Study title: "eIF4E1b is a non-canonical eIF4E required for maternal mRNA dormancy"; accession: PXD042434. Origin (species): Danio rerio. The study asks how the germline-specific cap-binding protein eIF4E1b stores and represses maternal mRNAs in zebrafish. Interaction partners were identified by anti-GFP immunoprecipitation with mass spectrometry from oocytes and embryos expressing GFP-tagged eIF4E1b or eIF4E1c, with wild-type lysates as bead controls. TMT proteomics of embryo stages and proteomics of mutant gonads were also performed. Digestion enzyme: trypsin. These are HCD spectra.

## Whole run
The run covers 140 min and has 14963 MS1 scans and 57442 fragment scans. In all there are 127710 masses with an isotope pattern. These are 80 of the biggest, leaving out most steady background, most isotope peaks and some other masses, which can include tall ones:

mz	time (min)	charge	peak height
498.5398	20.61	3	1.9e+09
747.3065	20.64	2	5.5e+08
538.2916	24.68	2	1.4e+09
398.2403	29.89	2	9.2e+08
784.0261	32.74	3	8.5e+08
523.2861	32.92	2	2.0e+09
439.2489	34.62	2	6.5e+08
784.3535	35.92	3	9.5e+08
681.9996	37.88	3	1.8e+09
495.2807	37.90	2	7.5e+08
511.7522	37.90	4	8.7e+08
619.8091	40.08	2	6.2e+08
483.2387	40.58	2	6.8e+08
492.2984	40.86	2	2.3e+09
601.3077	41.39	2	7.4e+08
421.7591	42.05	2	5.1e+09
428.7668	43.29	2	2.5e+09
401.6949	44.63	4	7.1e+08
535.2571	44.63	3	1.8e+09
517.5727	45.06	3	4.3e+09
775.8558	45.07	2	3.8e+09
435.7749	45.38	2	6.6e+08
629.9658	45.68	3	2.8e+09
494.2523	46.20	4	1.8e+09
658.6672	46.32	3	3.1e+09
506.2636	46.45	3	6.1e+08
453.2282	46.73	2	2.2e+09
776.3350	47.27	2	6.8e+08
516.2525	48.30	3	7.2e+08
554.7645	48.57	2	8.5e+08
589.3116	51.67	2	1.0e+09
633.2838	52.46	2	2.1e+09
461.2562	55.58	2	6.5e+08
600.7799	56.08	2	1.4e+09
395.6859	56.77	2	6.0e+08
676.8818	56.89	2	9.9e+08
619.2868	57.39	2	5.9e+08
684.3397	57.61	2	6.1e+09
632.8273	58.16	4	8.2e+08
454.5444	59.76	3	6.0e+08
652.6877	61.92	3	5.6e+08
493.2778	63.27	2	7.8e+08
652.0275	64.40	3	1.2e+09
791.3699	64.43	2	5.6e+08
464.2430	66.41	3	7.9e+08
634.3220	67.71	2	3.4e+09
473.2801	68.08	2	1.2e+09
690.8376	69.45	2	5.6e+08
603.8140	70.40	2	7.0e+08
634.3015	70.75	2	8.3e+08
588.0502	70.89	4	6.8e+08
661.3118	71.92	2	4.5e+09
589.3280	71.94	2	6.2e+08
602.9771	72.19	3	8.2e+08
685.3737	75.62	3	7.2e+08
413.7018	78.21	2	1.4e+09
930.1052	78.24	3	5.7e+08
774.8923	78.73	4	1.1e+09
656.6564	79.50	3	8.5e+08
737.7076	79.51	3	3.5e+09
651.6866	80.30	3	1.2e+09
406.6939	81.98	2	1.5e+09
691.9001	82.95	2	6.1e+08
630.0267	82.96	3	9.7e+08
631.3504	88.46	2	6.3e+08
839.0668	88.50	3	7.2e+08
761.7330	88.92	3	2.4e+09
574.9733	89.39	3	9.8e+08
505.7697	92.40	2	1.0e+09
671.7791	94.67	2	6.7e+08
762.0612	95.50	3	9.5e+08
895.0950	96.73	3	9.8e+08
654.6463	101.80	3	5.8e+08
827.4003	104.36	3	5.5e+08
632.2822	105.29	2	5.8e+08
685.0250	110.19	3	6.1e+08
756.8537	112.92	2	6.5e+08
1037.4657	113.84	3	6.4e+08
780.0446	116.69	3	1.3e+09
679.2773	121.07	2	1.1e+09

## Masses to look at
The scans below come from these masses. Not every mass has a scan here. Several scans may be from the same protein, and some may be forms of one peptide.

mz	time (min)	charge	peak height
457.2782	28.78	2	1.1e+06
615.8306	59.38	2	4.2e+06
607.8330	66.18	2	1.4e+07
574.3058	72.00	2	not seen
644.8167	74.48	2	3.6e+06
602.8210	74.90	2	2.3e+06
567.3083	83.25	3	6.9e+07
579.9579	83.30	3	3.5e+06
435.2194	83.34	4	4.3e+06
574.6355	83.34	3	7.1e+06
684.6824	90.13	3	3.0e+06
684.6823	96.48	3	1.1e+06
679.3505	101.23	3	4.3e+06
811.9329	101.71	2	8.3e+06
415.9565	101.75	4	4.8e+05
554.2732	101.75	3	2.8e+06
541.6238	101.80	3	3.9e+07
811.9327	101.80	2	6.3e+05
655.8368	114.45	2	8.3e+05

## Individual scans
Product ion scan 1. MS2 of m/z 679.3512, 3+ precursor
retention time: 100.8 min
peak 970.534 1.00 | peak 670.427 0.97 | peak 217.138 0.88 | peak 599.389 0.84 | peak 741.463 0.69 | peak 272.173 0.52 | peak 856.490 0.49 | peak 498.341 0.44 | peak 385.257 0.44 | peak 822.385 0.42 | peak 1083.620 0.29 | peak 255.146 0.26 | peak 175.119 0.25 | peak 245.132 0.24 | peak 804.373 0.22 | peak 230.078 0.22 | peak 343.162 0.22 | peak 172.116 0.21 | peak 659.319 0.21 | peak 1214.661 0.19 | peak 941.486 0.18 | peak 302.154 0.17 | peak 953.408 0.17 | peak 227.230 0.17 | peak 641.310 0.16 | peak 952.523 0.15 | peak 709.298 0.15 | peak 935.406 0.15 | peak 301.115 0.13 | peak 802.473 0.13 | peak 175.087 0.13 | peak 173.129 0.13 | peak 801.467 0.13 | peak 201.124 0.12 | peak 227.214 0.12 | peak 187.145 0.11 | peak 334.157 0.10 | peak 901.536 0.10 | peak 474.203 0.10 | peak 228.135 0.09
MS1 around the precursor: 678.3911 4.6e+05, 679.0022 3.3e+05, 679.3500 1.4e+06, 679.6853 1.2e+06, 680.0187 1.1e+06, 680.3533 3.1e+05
Possible identities:
* MIGAAGSAYMINDAATILPR - confident
Protein: Vitellogenin 1 (vtg1, Q1LWN2)
Fragment ions: 970.53 [y9] | 670.43 [y6] | 217.14 [a2] | 599.39 [y5] | 741.46 [y7] | 272.17 [y2] | 856.49 [y8] | 498.34 [y4] | 385.26 [y3] | 822.39 [b9] | 1083.62 [y10] | 255.15 [y2-NH3] | 175.12 [y1] | 245.13 [b2] | 804.37 [b9-H2O] | 230.08 [int. ND] | 343.16 [int. IND] | 659.32 [b8] | 1214.66 [y11] | 302.15 [b3] | 641.31 [b8-H2O] | 952.52 [y9-H2O] | 935.41 [b10-H2O] | 301.12 [int. NDA] | 474.20 [int. MIND] | 228.14 [int. IN]

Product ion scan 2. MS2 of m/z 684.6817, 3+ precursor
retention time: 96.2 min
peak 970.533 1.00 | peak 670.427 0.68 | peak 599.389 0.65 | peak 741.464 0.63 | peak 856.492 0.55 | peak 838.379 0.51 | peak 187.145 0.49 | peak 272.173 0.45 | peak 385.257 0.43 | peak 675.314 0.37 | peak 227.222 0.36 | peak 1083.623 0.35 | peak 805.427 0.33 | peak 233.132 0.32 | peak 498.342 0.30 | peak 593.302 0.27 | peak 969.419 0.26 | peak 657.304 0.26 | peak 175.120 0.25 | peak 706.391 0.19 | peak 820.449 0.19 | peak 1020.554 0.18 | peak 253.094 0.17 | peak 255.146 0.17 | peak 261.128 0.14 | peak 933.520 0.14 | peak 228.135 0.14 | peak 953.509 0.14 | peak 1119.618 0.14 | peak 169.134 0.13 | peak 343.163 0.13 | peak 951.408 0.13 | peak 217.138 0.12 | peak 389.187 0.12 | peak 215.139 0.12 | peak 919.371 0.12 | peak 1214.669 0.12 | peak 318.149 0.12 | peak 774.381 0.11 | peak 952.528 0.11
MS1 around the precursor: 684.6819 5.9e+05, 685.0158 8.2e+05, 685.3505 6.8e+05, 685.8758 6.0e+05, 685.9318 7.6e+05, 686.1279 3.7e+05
Relative to scan 1, the neutral mass is about 15.99 Da heavier. The peaks in common include scan 1's y4, y5, y6, y7, y8, y9, y10 and y11. Moved by the same mass: scan 1's b2 to 261.13, b3 to 318.15, b8 to 675.31, b9 to 838.38.
Possible identities:
* M[Oxidation]IGAAGSAYMINDAATILPR - confident
Protein: Vitellogenin 1 (vtg1, Q1LWN2)
Fragment ions: 970.53 [y9] | 670.43 [y6] | 599.39 [y5] | 741.46 [y7] | 856.49 [y8] | 838.38 [b9] | 187.15 [int. TI-CO] | 272.17 [y2] | 385.26 [y3] | 675.31 [b8] | 1083.62 [y10] | 233.13 [a2] | 498.34 [y4] | 969.42 [b10] | 657.30 [b8-H2O] | 175.12 [y1] | 255.15 [y2-NH3] | 261.13 [b2] | 228.14 [int. IN] | 953.51 [y9-NH3] | 343.16 [int. IND] | 951.41 [b10-H2O] | 389.19 [b4] | 215.14 [int. TI] | 1214.67 [y11] | 318.15 [b3] | 774.38 [b9-CH4SO] | 952.53 [y9-H2O]

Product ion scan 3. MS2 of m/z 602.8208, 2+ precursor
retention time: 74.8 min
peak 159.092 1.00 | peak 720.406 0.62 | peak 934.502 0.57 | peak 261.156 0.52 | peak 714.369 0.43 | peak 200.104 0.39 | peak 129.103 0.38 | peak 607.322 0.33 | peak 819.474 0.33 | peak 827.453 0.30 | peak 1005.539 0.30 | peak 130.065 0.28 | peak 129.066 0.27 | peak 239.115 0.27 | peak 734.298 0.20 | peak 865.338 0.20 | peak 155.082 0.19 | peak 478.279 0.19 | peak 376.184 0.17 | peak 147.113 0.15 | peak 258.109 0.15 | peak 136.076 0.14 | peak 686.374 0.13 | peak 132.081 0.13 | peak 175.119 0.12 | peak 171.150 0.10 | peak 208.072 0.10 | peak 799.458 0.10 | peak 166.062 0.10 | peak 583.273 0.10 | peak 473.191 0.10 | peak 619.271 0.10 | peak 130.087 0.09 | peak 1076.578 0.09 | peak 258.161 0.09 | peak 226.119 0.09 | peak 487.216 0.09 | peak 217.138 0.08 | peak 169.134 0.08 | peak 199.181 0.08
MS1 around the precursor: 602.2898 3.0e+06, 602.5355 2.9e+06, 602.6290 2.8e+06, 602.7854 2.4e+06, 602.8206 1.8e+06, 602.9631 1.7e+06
Possible identities:
* GAAADVIEFGVR - confident
Protein: Vitellogenin 1 (vtg1, Q1LWN2)
Fragment ions: 720.41 [y6] | 934.50 [y8] | 200.10 [b3] | 607.32 [y5] | 819.47 [y7] | 1005.54 [y9] | 129.07 [b2] | 478.28 [y4] | 258.11 [int. AAD] | 175.12 [y1] | 1076.58 [y10]

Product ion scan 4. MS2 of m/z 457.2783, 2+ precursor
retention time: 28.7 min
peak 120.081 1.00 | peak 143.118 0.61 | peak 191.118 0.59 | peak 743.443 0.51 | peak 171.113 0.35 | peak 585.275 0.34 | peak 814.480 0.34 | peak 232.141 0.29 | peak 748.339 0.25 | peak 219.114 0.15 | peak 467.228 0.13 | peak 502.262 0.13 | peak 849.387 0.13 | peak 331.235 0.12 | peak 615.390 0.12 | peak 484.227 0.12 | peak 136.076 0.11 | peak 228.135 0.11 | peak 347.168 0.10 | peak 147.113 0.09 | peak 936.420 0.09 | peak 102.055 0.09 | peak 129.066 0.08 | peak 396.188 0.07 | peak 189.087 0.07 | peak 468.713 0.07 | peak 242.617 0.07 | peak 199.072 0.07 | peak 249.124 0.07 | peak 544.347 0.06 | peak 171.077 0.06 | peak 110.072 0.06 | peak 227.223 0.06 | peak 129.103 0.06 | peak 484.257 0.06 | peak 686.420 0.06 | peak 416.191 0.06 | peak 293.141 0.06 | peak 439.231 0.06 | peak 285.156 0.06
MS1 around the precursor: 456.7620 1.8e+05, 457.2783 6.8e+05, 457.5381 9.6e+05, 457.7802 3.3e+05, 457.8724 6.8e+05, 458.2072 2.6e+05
Possible identities:
* VAGAANVAIK - confident
Protein: Vitellogenin 1 (vtg1, Q1LWN2)
Fragment ions: 143.12 [a2] | 743.44 [y8] | 171.11 [b2] | 814.48 [y9] | 467.23 [b6-NH3] | 331.24 [y3] | 615.39 [y6] | 228.14 [b3] | 147.11 [y1] | 544.35 [y5] | 129.10 [y1-H2O] | 484.26 [b6] | 686.42 [y7] | 285.16 [int. ANV]

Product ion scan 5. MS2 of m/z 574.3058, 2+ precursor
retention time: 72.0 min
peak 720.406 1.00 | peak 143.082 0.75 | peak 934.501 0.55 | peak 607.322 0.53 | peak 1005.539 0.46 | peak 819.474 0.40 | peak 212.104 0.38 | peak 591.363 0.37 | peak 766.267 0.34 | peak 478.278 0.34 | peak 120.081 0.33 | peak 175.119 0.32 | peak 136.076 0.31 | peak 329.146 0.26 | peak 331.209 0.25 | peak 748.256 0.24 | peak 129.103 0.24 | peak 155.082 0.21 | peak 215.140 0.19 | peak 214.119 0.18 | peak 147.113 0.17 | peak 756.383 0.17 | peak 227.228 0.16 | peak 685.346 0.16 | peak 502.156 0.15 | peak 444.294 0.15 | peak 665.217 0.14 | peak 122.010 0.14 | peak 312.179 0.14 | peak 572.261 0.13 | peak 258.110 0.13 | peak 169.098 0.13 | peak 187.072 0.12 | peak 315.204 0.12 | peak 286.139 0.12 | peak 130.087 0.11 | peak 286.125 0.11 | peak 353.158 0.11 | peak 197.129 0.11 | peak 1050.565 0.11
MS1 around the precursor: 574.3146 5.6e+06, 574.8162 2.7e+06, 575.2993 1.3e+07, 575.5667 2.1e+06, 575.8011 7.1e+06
Compared with scan 3, the neutral mass is about 57.03 Da lighter. The peaks in common include that scan's y1, y4, y5, y6, y7, y8 and y9.
Possible identities:
* AAADVIEFGVR - probable
Protein: Vitellogenin 1 (vtg1, Q1LWN2)
Fragment ions: 720.41 [y6] | 143.08 [b2] | 934.50 [y8] | 607.32 [y5] | 1005.54 [y9] | 819.47 [y7] | 478.28 [y4] | 120.08 [imm(F)] | 175.12 [y1] | 329.15 [b4] | 331.21 [y3] | 214.12 [b3] | 258.11 [int. AAD] | 187.07 [int. AD] | 286.14 [int. ADV]

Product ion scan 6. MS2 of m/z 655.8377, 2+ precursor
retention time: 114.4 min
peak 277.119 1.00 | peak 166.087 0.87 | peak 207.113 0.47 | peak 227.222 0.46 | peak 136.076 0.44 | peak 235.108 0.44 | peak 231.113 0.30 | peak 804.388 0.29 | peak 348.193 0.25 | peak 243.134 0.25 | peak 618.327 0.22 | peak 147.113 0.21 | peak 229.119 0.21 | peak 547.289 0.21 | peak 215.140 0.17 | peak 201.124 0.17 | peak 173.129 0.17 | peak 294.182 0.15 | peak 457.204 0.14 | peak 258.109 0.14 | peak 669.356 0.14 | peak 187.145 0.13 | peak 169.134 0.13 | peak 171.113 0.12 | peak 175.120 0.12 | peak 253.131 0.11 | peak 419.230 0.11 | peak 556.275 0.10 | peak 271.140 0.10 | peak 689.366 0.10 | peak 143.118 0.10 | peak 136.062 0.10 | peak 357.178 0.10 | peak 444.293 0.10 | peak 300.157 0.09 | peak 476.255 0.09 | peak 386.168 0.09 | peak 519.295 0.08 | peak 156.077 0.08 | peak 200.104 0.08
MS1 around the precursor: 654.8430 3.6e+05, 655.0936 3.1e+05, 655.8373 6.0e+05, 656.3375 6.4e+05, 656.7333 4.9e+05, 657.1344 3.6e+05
Possible identities:
* AYLAGAAADVIEF - confident
Protein: Vitellogenin 1 (vtg1, Q1LWN2)
Fragment ions: 277.12 [y2-H2O] | 166.09 [y1] | 207.11 [a2] | 136.08 [imm(Y)] | 235.11 [b2] | 804.39 [b9] | 348.19 [b3] | 243.13 [int. IE] | 618.33 [b7] | 547.29 [b6] | 215.14 [int. IE-CO] | 258.11 [int. AAD] | 419.23 [b4] | 271.14 [int. AGAA] | 689.37 [b8] | 357.18 [int. AADV] | 476.26 [b5] | 519.30 [a6] | 200.10 [int. AGA]

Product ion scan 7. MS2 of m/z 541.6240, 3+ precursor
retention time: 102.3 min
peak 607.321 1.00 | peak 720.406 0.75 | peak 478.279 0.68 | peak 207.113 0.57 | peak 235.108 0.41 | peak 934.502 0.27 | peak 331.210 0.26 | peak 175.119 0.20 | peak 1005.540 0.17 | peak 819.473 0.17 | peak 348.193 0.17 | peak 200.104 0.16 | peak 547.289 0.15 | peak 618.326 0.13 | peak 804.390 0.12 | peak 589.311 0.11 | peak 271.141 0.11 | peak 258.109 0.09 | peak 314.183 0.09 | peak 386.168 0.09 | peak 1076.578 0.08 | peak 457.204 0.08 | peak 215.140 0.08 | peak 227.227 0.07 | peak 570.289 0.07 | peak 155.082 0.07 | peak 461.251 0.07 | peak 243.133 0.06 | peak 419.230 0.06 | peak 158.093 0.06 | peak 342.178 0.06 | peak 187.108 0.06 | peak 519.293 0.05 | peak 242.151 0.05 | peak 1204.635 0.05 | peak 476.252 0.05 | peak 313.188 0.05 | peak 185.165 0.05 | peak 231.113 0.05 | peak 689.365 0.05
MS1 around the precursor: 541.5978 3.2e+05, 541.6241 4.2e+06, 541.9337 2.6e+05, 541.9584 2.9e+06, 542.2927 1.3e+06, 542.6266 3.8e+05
Against scan 6, the neutral mass is about 312.19 Da heavier. The peaks in common include that scan's b2, b3, b4, b5, b6, b7, b8 and b9. Moved by the same mass: scan 6's y1 to 478.28 (y4 here).
Possible identities:
* AYLAGAAADVIEFGVR - confident
Protein: Vitellogenin 1 (vtg1, Q1LWN2)
Fragment ions: 607.32 [y5] | 720.41 [y6] | 478.28 [y4] | 207.11 [a2] | 235.11 [b2] | 934.50 [y8] | 331.21 [y3] | 175.12 [y1] | 1005.54 [y9] | 819.47 [y7] | 348.19 [b3] | 200.10 [int. AGA] | 547.29 [b6] | 618.33 [b7] | 804.39 [b9] | 589.31 [y5-H2O] | 271.14 [int. AGAA] | 258.11 [int. AAD] | 314.18 [y3-NH3] | 1076.58 [y10] | 215.14 [int. IE-CO] | 461.25 [y4-NH3] | 243.13 [int. IE] | 419.23 [b4] | 158.09 [y1-NH3] | 519.29 [a6] | 242.15 [int. LAG] | 1204.64 [y12] | 476.25 [b5] | 313.19 [int. LAGA] | 689.37 [b8]

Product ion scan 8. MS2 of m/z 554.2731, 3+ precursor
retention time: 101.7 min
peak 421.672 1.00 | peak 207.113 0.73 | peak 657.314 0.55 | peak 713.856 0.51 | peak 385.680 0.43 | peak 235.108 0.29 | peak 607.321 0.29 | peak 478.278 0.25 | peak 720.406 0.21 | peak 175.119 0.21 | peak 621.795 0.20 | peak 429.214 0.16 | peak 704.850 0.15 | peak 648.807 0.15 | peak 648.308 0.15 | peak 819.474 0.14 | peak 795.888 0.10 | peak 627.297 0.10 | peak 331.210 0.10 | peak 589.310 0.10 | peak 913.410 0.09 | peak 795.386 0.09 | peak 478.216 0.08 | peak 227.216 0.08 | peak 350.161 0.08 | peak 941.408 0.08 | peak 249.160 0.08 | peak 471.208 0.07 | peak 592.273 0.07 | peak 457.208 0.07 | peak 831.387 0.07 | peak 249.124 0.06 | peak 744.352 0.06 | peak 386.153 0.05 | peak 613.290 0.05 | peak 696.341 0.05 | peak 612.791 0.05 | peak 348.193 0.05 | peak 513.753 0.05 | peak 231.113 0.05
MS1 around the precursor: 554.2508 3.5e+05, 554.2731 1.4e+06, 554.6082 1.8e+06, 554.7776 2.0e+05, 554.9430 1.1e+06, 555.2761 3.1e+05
Compared with scan 7, this peptide measures about 37.95 Da heavier. Shared peaks include that scan's b2, b3, y1, y3, y4, y5, y6 and y7.
Possible identities:
* AYLAGAAADVIEFGVR plus a calcium ion in place of two protons (+37.947 Da), site not determined - probable
Protein: Vitellogenin 1 (vtg1, Q1LWN2)
Fragment ions: 207.11 [a2] | 657.31 [y13²⁺] | 713.86 [y14²⁺] | 235.11 [b2] | 607.32 [y5] | 478.28 [y4] | 720.41 [y6] | 175.12 [y1] | 621.80 [y12²⁺] | 704.85 [y14-H2O²⁺] | 648.81 [y13-H2O²⁺+i] | 648.31 [y13-H2O²⁺] | 819.47 [y7] | 795.89 [y15²⁺+i] | 331.21 [y3] | 589.31 [y5-H2O] | 913.41 [a10] | 795.39 [y15²⁺] | 478.22 [y8-NH3²⁺] | 941.41 [b10] | 613.29 [y12-H2O²⁺+i] | 612.79 [y12-H2O²⁺] | 348.19 [b3]

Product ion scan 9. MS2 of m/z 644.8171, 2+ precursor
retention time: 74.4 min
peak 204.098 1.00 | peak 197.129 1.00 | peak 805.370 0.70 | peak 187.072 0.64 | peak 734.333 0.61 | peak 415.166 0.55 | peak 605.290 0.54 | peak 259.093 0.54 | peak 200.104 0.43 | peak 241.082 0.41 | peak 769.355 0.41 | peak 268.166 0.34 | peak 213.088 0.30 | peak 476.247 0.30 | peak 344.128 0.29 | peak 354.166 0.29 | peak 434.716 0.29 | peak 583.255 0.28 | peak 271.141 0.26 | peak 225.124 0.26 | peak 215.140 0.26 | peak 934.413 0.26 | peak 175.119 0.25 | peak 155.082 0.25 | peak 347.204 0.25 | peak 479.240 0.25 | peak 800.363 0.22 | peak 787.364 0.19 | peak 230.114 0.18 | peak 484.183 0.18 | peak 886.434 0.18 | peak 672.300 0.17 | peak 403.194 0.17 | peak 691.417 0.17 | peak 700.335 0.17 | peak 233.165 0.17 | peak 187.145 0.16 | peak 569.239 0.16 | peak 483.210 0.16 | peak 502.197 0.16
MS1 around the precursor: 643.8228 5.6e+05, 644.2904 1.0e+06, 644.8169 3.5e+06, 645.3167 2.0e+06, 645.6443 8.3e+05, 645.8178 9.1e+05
Possible identities:
* ITAPDMASVAGAAN - probable
Protein: Vitellogenin 1 (vtg1, Q1LWN2)
Fragment ions: 204.10 [y2] | 197.13 [b2-H2O] | 187.07 [y2-NH3] | 415.17 [int. APDM] | 200.10 [int. AGA] | 769.36 [b8-H2O] | 268.17 [b3-H2O] | 344.13 [int. PDM] | 271.14 [int. AGAA] | 215.14 [b2] | 787.36 [b8] | 886.43 [b9] | 403.19 [y5] | 700.34 [b7] | 187.15 [a2] | 502.20 [int. PDMAS]

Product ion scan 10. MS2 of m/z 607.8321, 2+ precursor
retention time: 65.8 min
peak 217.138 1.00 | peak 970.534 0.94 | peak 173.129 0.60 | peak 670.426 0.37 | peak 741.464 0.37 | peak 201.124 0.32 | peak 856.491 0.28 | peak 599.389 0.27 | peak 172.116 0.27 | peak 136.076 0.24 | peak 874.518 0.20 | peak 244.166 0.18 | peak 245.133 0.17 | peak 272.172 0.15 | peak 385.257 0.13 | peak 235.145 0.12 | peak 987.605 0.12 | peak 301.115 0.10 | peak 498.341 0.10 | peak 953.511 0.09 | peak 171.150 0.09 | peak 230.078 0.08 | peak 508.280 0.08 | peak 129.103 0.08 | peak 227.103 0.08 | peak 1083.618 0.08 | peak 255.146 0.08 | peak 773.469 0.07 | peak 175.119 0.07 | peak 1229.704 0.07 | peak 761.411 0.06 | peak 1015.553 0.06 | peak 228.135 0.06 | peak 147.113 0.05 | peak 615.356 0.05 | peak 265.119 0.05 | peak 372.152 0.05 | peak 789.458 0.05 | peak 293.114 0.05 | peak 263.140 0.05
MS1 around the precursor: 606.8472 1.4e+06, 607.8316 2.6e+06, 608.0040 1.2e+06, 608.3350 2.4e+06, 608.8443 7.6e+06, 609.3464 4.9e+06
Relative to scan 1, this peptide measures about 821.38 Da lighter. Recurring here: that scan's y3, y4, y5, y6, y7, y8, y9 and y10.
Possible identities:
* MINDAATILPR - confident
Protein: Vitellogenin 1 (vtg1, Q1LWN2)
Fragment ions: 217.14 [a2] | 970.53 [y9] | 670.43 [y6] | 741.46 [y7] | 856.49 [y8] | 599.39 [y5] | 245.13 [b2] | 272.17 [y2] | 385.26 [y3] | 301.12 [int. NDA] | 498.34 [y4] | 953.51 [y9-NH3] | 230.08 [int. ND] | 1083.62 [y10] | 255.15 [y2-NH3] | 175.12 [y1] | 228.14 [int. IN] | 372.15 [int. NDAA]

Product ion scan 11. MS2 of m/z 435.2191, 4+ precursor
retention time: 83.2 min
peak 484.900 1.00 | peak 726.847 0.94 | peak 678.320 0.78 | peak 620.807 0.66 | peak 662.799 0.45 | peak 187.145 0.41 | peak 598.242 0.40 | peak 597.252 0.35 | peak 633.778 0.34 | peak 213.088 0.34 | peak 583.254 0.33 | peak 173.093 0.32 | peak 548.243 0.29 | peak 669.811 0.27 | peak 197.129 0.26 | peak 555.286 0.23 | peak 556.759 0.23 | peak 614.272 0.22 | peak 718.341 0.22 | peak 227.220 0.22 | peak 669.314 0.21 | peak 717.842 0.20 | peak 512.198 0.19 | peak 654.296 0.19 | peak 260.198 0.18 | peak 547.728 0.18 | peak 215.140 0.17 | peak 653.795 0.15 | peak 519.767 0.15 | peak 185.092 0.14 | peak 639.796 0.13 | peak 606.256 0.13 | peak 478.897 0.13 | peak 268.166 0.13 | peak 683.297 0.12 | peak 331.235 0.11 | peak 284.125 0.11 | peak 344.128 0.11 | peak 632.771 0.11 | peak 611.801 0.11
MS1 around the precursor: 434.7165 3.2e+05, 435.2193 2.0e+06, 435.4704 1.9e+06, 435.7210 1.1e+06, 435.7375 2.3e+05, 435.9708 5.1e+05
Possible identities: none found

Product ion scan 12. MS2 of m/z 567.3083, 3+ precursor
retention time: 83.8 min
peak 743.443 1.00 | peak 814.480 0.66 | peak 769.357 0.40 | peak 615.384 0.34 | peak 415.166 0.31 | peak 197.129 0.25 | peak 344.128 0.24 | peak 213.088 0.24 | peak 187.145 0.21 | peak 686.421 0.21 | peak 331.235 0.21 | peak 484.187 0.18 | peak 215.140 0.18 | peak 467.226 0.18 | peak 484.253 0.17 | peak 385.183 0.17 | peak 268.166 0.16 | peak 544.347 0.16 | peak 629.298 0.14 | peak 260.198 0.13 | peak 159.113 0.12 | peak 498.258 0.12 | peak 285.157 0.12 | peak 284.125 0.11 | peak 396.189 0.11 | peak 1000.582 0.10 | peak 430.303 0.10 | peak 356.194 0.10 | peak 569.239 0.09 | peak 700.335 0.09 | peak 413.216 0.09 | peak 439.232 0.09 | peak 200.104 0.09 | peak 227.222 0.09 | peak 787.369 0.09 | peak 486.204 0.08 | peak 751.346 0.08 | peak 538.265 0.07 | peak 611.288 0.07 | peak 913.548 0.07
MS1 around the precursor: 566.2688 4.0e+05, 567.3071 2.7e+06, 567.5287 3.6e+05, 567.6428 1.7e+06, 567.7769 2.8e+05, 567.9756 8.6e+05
Relative to scan 9, the neutral mass is about 411.28 Da heavier. Recurring here: scan 9's b2, b7 and b8. Moved by the same mass: that scan's y2 to 615.38 (y6 here), y5 to 814.48 (y9 here).
Possible identities:
* ITAPDMASVAGAANVAIK - confident
Protein: Vitellogenin 1 (vtg1, Q1LWN2)
Fragment ions: 743.44 [y8] | 814.48 [y9] | 769.36 [b8-H2O] | 615.38 [y6] | 415.17 [int. APDM] | 197.13 [b2-H2O] | 344.13 [int. PDM] | 213.09 [int. PD] | 187.15 [a2] | 686.42 [y7] | 331.24 [y3] | 215.14 [b2] | 268.17 [b3-H2O] | 544.35 [y5] | 629.30 [b6] | 260.20 [y2] | 498.26 [b5] | 285.16 [int. ANV] | 284.13 [int. APD] | 1000.58 [y11] | 430.30 [y4] | 356.19 [int. AANV] | 700.34 [b7] | 200.10 [int. AGA] | 787.37 [b8] | 611.29 [b6-H2O] | 913.55 [y10]

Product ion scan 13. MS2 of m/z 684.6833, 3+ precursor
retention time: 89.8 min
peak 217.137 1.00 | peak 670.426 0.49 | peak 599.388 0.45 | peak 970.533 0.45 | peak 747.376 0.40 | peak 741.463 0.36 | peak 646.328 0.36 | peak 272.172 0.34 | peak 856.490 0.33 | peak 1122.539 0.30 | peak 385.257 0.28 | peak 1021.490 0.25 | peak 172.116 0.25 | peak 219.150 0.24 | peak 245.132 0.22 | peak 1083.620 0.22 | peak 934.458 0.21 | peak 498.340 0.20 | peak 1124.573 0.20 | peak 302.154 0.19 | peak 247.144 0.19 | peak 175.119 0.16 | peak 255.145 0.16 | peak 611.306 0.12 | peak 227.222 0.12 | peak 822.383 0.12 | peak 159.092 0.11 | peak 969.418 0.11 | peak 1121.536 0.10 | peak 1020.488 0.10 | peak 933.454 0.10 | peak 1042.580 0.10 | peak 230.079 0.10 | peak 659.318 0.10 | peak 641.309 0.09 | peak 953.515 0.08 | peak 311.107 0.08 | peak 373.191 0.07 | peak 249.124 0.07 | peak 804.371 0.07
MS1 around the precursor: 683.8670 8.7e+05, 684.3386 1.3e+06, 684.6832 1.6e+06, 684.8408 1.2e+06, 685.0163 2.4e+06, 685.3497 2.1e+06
Same precursor as scan 2, but 6 min earlier. A modification may sit on another residue here, which would move the fragments between the two sites. The peaks in common include scan 2's y3, y4, y5, y6, y7, y8, y9 and y10.
Possible identities:
* MIGAAGSAYM[Oxidation]INDAATILPR - confident
Protein: Vitellogenin 1 (vtg1, Q1LWN2)
Fragment ions: 217.14 [a2] | 670.43 [y6] | 599.39 [y5] | 970.53 [y9] | 741.46 [y7] | 272.17 [y2] | 856.49 [y8] | 385.26 [y3] | 245.13 [b2] | 1083.62 [y10] | 498.34 [y4] | 302.15 [b3] | 175.12 [y1] | 255.15 [y2-NH3] | 822.38 [b9] | 969.42 [b10] | 230.08 [int. ND] | 659.32 [b8] | 641.31 [b8-H2O] | 953.52 [y9-NH3] | 311.11 [int. YM[Oxidation]] | 373.19 [b4] | 804.37 [b9-H2O]

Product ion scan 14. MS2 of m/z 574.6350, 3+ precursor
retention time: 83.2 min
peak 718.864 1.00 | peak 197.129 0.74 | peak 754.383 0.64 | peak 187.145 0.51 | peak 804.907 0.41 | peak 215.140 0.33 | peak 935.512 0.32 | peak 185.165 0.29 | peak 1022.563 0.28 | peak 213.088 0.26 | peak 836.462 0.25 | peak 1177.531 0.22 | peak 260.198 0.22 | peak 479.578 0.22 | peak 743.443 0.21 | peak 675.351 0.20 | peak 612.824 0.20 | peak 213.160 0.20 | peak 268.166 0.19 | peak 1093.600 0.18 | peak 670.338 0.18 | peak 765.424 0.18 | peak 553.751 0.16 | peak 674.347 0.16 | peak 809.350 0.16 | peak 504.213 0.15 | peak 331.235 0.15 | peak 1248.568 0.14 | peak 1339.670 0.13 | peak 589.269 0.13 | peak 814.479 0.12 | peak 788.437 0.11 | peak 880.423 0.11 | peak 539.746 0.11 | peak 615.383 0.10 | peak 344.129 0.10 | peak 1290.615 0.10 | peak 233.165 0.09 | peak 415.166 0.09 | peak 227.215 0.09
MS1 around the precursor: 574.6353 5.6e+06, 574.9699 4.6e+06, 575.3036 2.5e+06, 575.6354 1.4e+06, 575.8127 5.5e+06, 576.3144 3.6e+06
Possible identities: unidentified

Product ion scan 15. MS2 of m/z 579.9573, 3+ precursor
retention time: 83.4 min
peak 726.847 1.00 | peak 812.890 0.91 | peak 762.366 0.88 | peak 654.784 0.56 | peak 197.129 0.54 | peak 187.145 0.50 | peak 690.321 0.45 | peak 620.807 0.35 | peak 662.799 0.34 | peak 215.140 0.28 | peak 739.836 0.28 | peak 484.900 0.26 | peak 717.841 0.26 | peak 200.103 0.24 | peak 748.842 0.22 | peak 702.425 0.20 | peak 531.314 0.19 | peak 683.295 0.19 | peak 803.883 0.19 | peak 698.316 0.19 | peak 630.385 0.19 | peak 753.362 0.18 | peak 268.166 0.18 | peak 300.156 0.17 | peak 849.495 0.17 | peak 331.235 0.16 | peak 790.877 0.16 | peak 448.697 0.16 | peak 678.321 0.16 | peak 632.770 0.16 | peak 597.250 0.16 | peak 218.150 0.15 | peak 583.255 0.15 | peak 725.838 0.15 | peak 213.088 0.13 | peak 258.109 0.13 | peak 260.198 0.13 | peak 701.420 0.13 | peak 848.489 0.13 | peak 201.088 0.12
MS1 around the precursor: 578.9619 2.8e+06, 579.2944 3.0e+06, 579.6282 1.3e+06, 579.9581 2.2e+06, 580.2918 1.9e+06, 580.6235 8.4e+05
Possible identities:
* ITAPDMASVAGAANVAIK and a calcium ion in place of two protons (+37.947 Da), position not fixed by the fragments - possible
Protein: Vitellogenin 1 (vtg1, Q1LWN2), if the peptide is right
Fragment ions: 726.85 [y15²⁺] | 812.89 [y17²⁺] | 762.37 [y16²⁺] | 197.13 [b2-H2O] | 187.15 [a2] | 215.14 [b2] | 484.90 [y15³⁺] | 717.84 [y15-H2O²⁺] | 200.10 [int. AGA] | 803.88 [y17-H2O²⁺] | 753.36 [y16-H2O²⁺] | 268.17 [b3-H2O] | 331.24 [y3] | 678.32 [y14²⁺] | 260.20 [y2]

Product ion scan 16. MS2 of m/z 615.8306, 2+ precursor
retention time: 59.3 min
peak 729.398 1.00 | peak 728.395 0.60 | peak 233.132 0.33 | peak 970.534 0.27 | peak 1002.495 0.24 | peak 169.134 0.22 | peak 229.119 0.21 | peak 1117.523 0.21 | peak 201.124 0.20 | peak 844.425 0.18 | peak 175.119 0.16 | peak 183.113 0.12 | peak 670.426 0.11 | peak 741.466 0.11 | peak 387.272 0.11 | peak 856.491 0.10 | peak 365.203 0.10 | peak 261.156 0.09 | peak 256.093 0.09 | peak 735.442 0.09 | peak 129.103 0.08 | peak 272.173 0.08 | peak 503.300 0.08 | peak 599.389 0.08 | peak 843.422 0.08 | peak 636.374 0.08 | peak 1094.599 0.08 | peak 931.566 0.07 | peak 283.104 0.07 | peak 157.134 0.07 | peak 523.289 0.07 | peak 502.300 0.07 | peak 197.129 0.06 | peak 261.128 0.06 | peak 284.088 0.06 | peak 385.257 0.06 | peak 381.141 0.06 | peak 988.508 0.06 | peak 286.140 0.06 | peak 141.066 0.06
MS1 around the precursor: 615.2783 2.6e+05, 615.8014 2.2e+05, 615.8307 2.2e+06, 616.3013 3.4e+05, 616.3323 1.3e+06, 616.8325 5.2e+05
Against scan 10, this peptide measures about 16.00 Da heavier. Shared peaks include that scan's y1, y2, y3, y5, y6, y7, y8 and y9. Shifted by that mass: scan 10's b2 to 261.13.
Possible identities:
* M[Oxidation]INDAATILPR - confident
Protein: Vitellogenin 1 (vtg1, Q1LWN2)
Fragment ions: 233.13 [a2] | 970.53 [y9] | 175.12 [y1] | 670.43 [y6] | 741.47 [y7] | 856.49 [y8] | 272.17 [y2] | 599.39 [y5] | 197.13 [b2-CH4SO] | 261.13 [b2] | 385.26 [y3]

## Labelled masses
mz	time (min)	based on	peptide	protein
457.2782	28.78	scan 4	VAGAANVAIK	vtg1
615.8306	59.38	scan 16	M[Oxidation]INDAATILPR	vtg1
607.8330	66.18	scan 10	MINDAATILPR	vtg1
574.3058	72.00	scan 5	AAADVIEFGVR	vtg1
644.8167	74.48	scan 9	ITAPDMASVAGAAN	vtg1
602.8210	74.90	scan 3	GAAADVIEFGVR	vtg1
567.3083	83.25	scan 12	ITAPDMASVAGAANVAIK	vtg1
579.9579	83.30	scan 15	ITAPDMASVAGAANVAIK + a calcium ion in place of two protons (+37.947 Da) (site open) (only a guess)	vtg1, if the peptide is right
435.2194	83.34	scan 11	unlabelled	-
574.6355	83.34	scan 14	unlabelled	-
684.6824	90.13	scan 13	MIGAAGSAYM[Oxidation]INDAATILPR	vtg1
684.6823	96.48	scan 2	M[Oxidation]IGAAGSAYMINDAATILPR	vtg1
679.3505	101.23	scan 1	MIGAAGSAYMINDAATILPR	vtg1
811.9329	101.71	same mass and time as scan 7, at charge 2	AYLAGAAADVIEFGVR	vtg1
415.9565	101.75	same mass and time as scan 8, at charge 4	AYLAGAAADVIEFGVR + a calcium ion in place of two protons (+37.947 Da) (site open)	vtg1
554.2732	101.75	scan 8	AYLAGAAADVIEFGVR with a calcium ion in place of two protons (+37.947 Da); the site is not settled	vtg1
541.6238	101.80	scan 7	AYLAGAAADVIEFGVR	vtg1
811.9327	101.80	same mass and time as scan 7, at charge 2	AYLAGAAADVIEFGVR	vtg1
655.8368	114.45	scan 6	AYLAGAAADVIEF	vtg1

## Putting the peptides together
- Scans 1, 2, 3, 4, 5, 6, 7, 8, 9, 10, 12, 13 and 16: 9 peptides of Vitellogenin 1 (vtg1, Q1LWN2). These scans cover residues 597-614, 641-660 and 668-683 of its 1362 residues. Scan 15 may belong here too.